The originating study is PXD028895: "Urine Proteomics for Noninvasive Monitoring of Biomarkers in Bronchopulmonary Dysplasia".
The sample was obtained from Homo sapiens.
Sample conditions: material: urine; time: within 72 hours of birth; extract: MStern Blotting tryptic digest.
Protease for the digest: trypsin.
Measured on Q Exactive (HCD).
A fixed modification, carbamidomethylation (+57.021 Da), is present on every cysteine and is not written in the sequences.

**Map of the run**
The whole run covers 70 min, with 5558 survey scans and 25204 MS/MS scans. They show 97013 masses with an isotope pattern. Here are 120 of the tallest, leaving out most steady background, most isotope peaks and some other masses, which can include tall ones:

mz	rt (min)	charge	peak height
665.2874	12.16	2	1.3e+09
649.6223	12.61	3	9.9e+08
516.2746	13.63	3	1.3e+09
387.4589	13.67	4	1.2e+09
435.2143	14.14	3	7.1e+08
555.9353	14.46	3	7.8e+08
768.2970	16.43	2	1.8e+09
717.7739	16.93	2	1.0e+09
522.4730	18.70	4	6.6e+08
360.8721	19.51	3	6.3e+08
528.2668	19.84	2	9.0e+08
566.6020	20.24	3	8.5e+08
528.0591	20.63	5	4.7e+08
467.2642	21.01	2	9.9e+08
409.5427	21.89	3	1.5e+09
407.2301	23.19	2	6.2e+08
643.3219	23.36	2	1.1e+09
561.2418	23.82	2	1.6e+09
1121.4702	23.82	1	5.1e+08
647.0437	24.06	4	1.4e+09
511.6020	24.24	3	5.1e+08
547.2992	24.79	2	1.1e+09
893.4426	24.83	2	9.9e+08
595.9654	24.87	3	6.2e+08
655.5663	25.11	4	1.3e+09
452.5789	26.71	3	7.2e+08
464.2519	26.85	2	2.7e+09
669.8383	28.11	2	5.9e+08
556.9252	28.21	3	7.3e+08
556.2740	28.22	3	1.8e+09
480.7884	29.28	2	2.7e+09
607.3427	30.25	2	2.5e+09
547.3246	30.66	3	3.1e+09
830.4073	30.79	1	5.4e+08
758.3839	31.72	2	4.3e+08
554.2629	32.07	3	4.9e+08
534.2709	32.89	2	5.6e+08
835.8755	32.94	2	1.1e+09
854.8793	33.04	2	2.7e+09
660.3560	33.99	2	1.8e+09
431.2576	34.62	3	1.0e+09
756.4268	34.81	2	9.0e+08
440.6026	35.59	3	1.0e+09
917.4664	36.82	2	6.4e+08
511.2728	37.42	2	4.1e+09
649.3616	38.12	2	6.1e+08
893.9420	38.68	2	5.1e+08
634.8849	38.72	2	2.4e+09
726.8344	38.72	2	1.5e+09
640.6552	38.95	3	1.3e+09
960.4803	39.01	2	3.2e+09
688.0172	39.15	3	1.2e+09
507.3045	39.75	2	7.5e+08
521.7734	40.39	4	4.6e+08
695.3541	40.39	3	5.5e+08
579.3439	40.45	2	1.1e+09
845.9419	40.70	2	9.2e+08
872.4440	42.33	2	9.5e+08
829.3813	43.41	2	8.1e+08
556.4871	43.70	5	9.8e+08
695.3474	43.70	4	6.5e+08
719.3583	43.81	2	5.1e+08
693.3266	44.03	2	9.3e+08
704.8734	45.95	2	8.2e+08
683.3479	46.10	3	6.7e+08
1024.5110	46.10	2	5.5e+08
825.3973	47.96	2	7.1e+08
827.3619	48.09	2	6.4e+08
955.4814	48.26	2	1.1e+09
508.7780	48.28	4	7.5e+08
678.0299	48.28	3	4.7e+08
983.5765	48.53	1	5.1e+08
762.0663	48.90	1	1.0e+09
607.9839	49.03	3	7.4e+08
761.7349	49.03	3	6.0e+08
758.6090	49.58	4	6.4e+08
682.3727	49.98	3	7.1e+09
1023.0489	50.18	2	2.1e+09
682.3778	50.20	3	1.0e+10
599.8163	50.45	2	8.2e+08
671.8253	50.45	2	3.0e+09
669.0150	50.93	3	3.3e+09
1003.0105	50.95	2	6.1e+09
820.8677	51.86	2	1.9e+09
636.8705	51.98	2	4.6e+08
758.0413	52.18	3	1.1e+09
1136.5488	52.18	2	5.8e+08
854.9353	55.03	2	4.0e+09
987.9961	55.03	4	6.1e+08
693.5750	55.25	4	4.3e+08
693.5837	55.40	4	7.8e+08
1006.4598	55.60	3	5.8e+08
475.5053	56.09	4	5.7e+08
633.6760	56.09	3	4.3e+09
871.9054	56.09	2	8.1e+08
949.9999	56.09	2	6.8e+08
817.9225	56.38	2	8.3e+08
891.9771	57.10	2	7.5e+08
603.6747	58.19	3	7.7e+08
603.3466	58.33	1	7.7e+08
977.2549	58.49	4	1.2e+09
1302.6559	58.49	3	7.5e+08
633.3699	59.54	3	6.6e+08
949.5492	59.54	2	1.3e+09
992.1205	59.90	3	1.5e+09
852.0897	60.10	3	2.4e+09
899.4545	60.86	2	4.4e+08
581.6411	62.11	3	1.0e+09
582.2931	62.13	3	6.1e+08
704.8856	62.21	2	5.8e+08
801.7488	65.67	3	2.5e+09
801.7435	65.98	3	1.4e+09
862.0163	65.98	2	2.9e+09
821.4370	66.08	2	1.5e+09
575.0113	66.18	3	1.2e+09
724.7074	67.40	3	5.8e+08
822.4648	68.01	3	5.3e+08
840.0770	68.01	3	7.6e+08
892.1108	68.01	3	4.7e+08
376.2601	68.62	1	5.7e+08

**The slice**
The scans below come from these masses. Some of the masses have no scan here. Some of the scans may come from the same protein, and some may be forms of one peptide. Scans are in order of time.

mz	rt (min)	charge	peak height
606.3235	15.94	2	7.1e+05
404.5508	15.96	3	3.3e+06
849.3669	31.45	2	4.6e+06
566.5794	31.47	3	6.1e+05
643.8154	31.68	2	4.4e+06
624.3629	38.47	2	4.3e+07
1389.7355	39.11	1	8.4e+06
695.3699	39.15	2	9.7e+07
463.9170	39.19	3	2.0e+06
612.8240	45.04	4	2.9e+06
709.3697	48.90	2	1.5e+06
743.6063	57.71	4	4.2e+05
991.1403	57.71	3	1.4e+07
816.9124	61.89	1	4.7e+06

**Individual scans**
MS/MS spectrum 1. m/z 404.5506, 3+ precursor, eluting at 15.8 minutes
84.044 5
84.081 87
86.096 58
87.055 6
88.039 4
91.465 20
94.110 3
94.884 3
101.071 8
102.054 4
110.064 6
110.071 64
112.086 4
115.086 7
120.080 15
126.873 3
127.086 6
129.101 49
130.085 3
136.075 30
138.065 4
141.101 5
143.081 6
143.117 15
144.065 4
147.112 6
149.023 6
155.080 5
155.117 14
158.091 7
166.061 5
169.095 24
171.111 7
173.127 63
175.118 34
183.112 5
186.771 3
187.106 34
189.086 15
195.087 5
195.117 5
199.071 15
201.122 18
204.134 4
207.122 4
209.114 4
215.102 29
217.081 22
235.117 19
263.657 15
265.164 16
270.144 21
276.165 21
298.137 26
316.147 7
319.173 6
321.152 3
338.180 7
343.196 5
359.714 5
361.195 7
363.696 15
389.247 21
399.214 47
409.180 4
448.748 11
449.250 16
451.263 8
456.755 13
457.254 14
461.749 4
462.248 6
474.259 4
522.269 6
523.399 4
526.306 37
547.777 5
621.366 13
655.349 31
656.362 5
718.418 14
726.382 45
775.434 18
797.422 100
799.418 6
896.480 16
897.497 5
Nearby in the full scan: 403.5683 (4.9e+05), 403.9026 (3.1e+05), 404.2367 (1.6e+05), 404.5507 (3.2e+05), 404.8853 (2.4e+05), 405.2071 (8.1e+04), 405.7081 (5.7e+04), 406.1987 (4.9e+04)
Explained peaks:
175.12: y1 +R
276.17: y2 +T
389.25: y3 +L
526.31: y4 +H
263.66: y4^2
655.35: y5 +E
726.38: y6 +A
363.70: y6^2
797.42: y7 +A
399.21: y7^2
896.48: y8 +V
448.75: y8^2
215.10: b2 +VD
316.15: b3 +T
158.09: y1-17
319.17: y5-18^2
547.78: y10-18^2
298.14: b3-18
187.11: a2
115.09: internal-AA-28
143.08: internal-AA
143.12: internal-VA-28
171.11: internal-VA
173.13: internal-TV-28
183.11: internal-TV-18
189.09: internal-DT-28
199.07: internal-DT-18
201.12: internal-TV
217.08: internal-DT
343.20: internal-TVAA
409.18: internal-AAEH
84.04: immonium E-18
86.10: immonium L/I
88.04: immonium D
102.05: immonium E
110.07: immonium H
112.09: immonium R-17
Hits:
  VDTVAAEHLTR - 99%
Protein: Ephrin type-B receptor 4 (EPHB4, P54760)

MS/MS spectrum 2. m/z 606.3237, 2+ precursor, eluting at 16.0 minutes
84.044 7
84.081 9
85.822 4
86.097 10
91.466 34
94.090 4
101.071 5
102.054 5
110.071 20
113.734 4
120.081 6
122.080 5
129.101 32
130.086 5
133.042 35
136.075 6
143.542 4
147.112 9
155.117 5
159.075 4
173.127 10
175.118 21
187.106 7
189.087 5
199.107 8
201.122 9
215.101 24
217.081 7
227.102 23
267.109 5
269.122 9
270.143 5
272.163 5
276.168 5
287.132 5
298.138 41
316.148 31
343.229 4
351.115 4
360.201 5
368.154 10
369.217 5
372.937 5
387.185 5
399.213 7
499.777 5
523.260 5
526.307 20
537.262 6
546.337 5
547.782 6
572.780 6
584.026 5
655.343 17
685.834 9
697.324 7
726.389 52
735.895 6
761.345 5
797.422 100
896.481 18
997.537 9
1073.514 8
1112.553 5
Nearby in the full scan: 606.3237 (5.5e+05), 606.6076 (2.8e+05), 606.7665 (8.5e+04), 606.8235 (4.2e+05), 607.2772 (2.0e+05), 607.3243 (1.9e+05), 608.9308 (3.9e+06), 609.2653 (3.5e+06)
The same neutral mass as scan 1, in a different charge state and at about the same time. Shared peaks include scan 1's y1, y2, y4, y5, y6, y7, y7^2 and y8.
Explained peaks:
175.12: y1 +R
276.17: y2 +T
526.31: y4 +HL
655.34: y5 +E
726.39: y6 +A
797.42: y7 +A
399.21: y7^2
896.48: y8 +V
997.54: y9 +T
1112.55: y10 +D
215.10: b2 +VD
316.15: b3 +T
547.78: y10-18^2
298.14: b3-18
187.11: a2
173.13: internal-TV-28
189.09: internal-DT-28
201.12: internal-TV
217.08: internal-DT
267.11: internal-EH
387.19: internal-DTVA
84.04: immonium E-18
86.10: immonium L/I
102.05: immonium E
110.07: immonium H
Hits:
  VDTVAAEHLTR - 99%
Protein: Ephrin type-B receptor 4 (EPHB4, P54760)

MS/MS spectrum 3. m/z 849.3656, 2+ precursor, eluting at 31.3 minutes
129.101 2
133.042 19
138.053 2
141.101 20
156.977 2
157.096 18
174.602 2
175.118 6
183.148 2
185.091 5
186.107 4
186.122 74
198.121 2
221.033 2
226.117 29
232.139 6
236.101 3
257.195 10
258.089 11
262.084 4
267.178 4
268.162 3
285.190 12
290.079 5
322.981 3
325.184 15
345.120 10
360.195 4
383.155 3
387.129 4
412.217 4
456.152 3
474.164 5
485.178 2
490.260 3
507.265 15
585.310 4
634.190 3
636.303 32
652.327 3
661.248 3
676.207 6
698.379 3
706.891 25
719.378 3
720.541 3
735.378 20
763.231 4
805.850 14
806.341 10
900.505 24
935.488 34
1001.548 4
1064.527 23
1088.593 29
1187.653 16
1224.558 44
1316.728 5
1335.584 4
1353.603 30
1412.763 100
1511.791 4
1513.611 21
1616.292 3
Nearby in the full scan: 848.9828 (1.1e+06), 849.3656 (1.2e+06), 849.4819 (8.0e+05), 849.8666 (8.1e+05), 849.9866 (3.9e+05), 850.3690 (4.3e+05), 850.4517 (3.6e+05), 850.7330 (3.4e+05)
Explained peaks:
175.12: y1 +R
232.14: y2 +G
360.20: y3 +Q
507.27: y4 +F
636.30: y5 +E
735.38: y6 +V
935.49: y8 +SL
1064.53: y9 +E
1224.56: y10 +C
1353.60: y11 +E
1513.61: y12 +C
805.85: y13^2 +P
185.09: b2 +SP
345.12: b3 +C
474.16: b4 +E
634.19: b5 +C
763.23: b6 +E
1335.58: y11-18
456.15: b4-18
157.10: a2
387.13: internal-PCE
133.04: immonium C(cam)
Hits:
  SPCECESLVEFQGR - 99%
Protein: Matrilin-4 (MATN4, O95460)

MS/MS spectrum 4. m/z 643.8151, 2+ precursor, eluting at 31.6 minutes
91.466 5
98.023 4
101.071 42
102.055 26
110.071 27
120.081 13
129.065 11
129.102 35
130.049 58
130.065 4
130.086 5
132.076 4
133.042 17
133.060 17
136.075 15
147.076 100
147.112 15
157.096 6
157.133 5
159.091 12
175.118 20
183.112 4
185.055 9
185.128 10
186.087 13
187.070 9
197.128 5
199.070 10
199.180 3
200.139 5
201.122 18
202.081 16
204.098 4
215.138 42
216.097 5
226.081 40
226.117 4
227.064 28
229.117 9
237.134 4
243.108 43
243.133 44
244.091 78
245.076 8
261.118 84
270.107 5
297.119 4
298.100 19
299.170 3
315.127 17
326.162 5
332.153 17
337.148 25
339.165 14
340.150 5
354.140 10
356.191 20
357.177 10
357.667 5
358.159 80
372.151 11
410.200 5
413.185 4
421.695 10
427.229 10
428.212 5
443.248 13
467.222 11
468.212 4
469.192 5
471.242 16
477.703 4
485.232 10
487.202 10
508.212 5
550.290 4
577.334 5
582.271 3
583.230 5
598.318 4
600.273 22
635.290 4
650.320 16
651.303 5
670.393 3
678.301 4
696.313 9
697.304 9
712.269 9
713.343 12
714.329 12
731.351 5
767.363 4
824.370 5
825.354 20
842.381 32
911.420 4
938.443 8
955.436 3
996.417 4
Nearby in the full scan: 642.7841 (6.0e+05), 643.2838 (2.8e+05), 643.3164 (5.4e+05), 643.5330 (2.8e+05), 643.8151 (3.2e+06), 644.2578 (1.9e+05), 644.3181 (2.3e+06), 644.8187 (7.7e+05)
Explained peaks:
147.08: y1 +Q
261.12: y2 +N
332.15: y3 +A
243.13: b2 +LE
358.16: b3 +D
471.24: b4 +L
714.33: b6 +EN
842.38: b7 +Q
129.07: y1-18
130.05: y1-17
243.11: y2-18
244.09: y2-17
315.13: y3-17
427.23: y4-18
428.21: y4-17
340.15: b3-18
582.27: b5-18
696.31: b6-18
697.30: b6-17
824.37: b7-18
825.35: b7-17
938.44: b8-17
215.14: a2
443.25: a4
157.13: internal-LA-28
185.13: internal-LA
186.09: internal-AN
201.12: internal-DL-28
227.06: internal-ED-18
229.12: internal-DL
245.08: internal-ED
299.17: internal-LAN
339.17: internal-LEN-18
354.14: internal-ENQ-18
356.19: internal-NQL
357.18: internal-LEN
372.15: internal-ENQ
485.23: internal-LENQ
487.20: internal-EDLE
101.07: immonium Q
102.06: immonium E
Hits:
  LEDLENQLANQ - 99%
Protein: Matrilin-4 (MATN4, O95460)

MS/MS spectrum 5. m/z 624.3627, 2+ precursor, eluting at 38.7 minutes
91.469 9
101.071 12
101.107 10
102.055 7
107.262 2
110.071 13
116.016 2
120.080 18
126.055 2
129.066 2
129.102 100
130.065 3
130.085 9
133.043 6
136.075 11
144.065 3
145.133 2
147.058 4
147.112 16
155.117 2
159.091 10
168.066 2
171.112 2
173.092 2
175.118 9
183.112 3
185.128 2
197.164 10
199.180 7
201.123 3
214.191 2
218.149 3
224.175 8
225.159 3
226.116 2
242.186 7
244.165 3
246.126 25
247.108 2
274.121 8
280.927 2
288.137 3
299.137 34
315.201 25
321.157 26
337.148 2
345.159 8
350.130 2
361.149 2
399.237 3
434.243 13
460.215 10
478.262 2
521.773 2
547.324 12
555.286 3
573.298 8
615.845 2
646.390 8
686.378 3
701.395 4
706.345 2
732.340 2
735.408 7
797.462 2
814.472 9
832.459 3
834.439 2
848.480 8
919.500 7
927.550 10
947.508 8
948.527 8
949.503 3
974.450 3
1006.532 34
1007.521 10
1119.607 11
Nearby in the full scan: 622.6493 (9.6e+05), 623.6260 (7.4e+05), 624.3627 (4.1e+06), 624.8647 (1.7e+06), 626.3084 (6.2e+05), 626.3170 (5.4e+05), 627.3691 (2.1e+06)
Explained peaks: none
Hits: not identified

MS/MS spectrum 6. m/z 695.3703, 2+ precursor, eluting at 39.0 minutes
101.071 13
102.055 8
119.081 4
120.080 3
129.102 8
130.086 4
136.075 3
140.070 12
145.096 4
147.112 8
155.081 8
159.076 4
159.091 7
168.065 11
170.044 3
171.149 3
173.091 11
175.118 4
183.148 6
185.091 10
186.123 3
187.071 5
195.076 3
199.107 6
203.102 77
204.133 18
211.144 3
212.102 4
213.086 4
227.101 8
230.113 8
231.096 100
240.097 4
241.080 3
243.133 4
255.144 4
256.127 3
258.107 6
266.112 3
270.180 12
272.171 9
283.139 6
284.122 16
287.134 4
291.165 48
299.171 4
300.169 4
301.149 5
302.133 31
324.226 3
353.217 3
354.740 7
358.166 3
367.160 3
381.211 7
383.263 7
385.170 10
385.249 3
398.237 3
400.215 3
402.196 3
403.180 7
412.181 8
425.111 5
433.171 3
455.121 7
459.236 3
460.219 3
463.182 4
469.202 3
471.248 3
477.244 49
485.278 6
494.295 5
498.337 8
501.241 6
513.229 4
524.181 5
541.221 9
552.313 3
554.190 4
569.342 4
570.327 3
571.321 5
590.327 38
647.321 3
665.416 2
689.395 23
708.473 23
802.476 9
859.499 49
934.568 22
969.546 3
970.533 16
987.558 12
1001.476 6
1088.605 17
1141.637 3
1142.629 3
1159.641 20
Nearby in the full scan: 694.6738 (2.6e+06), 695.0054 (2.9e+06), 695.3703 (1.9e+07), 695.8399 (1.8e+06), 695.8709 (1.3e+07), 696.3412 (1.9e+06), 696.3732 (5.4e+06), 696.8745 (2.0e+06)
Explained peaks:
147.11: y1 +K
204.13: y2 +G
291.17: y3 +S
477.24: y4 +W
590.33: y5 +L
689.40: y6 +V
802.48: y7 +L
859.50: y8 +G
987.56: y9 +Q
1088.61: y10 +T
1159.64: y11 +A
231.10: b2 +TE
302.13: b3 +A
403.18: b4 +T
129.10: y1-18
130.09: y1-17
186.12: y2-18
459.24: y4-18
460.22: y4-17
969.55: y9-18
970.53: y9-17
485.28: y9-18^2
1141.64: y11-18
571.32: y11-18^2
213.09: b2-18
284.12: b3-18
385.17: b4-18
513.23: b5-18
203.10: a2
145.10: internal-AT-28
155.08: internal-AT-18
173.09: internal-AT
212.10: internal-TQ-18
230.11: internal-TQ
270.18: internal-GLV
283.14: internal-ATQ-18
287.13: internal-TQG
299.17: internal-QGL
300.17: internal-LW
301.15: internal-ATQ
383.26: internal-GLVL
398.24: internal-QGLV
400.22: internal-TQGL
101.07: immonium Q
102.06: immonium E
159.09: immonium W
Hits:
  TEATQGLVLWSGK - 99%
Protein: Agrin (AGRN, O00468)

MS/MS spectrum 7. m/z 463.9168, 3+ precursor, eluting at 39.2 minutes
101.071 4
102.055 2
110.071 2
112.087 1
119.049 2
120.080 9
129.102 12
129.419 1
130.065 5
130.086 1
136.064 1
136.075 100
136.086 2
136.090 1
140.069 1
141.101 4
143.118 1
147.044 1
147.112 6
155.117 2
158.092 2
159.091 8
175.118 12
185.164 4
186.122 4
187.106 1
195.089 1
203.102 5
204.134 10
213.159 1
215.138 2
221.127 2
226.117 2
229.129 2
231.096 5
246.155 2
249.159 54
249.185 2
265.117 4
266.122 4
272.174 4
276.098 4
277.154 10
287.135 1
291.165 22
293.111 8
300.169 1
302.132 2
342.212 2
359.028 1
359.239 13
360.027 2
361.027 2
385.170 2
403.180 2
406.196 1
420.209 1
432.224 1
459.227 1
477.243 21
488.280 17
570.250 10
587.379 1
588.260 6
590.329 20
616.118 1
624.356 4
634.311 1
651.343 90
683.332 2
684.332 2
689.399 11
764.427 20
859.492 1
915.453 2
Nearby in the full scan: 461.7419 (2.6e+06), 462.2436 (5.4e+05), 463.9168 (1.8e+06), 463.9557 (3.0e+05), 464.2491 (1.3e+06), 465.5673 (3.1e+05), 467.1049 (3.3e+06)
The same neutral mass as scan 6, in a different charge state and at about the same time. Recurring here: that scan's b4, y1, y2, y3, y4, y5, y6 and y8.
Explained peaks:
147.11: y1 +K
204.13: y2 +G
291.17: y3 +S
477.24: y4 +W
590.33: y5 +L
689.40: y6 +V
859.49: y8 +GL
231.10: b2 +TE
302.13: b3 +A
403.18: b4 +T
588.26: b6 +QG
129.10: y1-18
130.09: y1-17
186.12: y2-18
187.11: y2-17
385.17: b4-18
570.25: b6-18
683.33: b7-18
203.10: a2
287.14: internal-TQG
101.07: immonium Q
102.06: immonium E
159.09: immonium W
Hits:
  TEATQGLVLWSGK - 99%
Protein: Agrin (AGRN, O00468)

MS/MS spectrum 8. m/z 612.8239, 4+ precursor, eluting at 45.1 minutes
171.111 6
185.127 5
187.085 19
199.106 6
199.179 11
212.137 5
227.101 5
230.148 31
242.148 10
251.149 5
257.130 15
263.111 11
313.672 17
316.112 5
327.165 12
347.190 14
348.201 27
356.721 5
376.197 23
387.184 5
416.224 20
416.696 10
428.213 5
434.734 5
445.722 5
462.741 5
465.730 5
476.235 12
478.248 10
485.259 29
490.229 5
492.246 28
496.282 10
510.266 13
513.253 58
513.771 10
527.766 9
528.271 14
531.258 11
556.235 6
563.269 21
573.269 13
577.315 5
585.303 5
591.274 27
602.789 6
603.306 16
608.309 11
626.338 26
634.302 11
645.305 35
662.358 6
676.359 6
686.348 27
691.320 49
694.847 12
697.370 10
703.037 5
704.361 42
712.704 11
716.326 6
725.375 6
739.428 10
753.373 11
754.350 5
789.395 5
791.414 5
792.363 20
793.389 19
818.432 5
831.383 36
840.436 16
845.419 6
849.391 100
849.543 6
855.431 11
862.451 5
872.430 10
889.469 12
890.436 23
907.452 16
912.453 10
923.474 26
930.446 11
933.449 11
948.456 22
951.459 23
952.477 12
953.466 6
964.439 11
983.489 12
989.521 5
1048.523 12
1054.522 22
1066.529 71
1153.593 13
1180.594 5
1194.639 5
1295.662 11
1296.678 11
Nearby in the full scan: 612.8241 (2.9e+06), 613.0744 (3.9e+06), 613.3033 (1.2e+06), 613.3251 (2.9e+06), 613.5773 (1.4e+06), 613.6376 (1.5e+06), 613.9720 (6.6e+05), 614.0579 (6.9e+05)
Explained peaks:
840.44: y7
1066.53: y9 +PE
1194.64: y10 +K
1295.66: y11 +T
855.43: y15^2
608.31: y16^3 +L
263.11: b2 +(fo)-HP
376.20: b3 +L
513.25: b4 +H
257.13: b4^2
626.34: b5 +L
313.67: b5^2
739.43: b6 +L
434.73: b7^2 +E
983.49: b8 +D
492.25: b8^2
1054.52: b9 +A
527.77: b9^2
1153.59: b10 +V
199.11: y2-18
951.46: y8-18
476.24: y8-18^2
1048.52: y9-18
348.20: a3
485.26: a4
316.11: internal-EDA
387.18: internal-DAVT
496.28: internal-PELR
Hits:
  (fo)-HPLHLLEDAVTKPELRPCPTP - 85%
Protein: Agrin (AGRN, O00468)

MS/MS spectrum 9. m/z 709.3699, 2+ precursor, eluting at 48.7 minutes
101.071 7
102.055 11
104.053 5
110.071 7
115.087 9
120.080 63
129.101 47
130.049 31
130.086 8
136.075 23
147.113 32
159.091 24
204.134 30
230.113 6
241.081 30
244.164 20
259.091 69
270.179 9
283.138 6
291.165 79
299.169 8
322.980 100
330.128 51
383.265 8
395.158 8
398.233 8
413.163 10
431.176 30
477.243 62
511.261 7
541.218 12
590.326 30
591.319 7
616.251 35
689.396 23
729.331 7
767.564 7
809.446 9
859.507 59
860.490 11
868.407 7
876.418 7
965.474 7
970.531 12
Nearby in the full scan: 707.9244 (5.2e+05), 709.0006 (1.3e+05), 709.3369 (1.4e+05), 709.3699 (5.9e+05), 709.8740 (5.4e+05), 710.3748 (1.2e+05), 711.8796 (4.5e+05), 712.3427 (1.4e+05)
Against scan 7, this peptide measures about 28.00 Da heavier. Recurring here: that scan's y1, y2, y3, y4, y5, y6 and y8. Moved by the same mass: that scan's b2 to 259.09, b3 to 330.13, b4 to 431.18, b6 to 616.25.
Explained peaks:
147.11: y1 +K
204.13: y2 +G
291.17: y3 +S
477.24: y4 +W
590.33: y5 +L
689.40: y6 +V
859.51: y8 +GL
130.05: b1 +(fo)-T
259.09: b2 +E
330.13: b3 +A
431.18: b4 +T
616.25: b6 +QG
729.33: b7 +L
129.10: y1-18
130.09: y1-17
970.53: y9-17
241.08: b2-18
413.16: b4-18
541.22: b5-18
102.06: a1
230.11: internal-TQ
270.18: internal-GLV
299.17: internal-QGL
383.27: internal-GLVL
101.07: immonium Q
159.09: immonium W
Hits:
  (fo)-TEATQGLVLWSGK - 90%
Protein: Agrin (AGRN, O00468)

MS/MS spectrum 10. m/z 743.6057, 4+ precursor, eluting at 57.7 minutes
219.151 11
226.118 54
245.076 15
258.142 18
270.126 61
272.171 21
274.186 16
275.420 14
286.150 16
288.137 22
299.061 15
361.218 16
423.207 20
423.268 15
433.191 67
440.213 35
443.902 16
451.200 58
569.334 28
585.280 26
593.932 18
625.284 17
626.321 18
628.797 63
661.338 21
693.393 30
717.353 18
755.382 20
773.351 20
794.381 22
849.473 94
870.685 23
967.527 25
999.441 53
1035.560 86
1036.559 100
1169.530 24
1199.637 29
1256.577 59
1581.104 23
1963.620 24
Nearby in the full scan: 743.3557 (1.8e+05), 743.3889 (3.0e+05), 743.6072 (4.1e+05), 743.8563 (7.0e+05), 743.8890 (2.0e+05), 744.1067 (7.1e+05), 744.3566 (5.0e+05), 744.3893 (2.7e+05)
Explained peaks:
274.19: y2 +VR
361.22: y3 +S
755.38: y6 +EQH
999.44: y8 +DE
1169.53: y10 +GL
585.28: y10^2
1256.58: y11 +S
628.80: y11^2
286.15: b2 +WV
258.14: internal-LSG
440.21: internal-PQVD
Hits:
  WVTFPQVDGQWEELSGLDEEQHSVR - 90%
Protein: Ephrin type-B receptor 4 (EPHB4, P54760)

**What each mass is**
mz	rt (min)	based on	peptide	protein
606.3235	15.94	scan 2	VDTVAAEHLTR	EPHB4
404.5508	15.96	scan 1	VDTVAAEHLTR	EPHB4
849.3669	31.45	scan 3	SPCECESLVEFQGR	MATN4
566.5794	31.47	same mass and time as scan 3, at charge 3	SPCECESLVEFQGR	MATN4
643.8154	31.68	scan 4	LEDLENQLANQ	MATN4
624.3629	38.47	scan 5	unlabelled	-
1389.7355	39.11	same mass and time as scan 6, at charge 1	TEATQGLVLWSGK	AGRN
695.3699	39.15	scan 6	TEATQGLVLWSGK	AGRN
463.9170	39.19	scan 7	TEATQGLVLWSGK	AGRN
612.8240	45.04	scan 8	(fo)-HPLHLLEDAVTKPELRPCPTP	AGRN
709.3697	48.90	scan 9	(fo)-TEATQGLVLWSGK	AGRN
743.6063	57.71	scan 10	WVTFPQVDGQWEELSGLDEEQHSVR	EPHB4
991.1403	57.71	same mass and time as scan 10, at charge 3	WVTFPQVDGQWEELSGLDEEQHSVR	EPHB4
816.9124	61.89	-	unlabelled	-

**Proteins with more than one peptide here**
- Scans 1, 2 and 10: 2 peptides of Ephrin type-B receptor 4 (EPHB4, P54760). These scans cover residues 32-56 and 138-148 of its 987 residues.
- Scans 3 and 4: 2 peptides of Matrilin-4 (MATN4, O95460). These scans cover residues 579-592 and 611-621 of its 622 residues.
- Scans 6, 7, 8 and 9: 2 peptides of Agrin (AGRN, O00468). These scans cover residues 1922-1934 and 2048-2068 of its 2068 residues.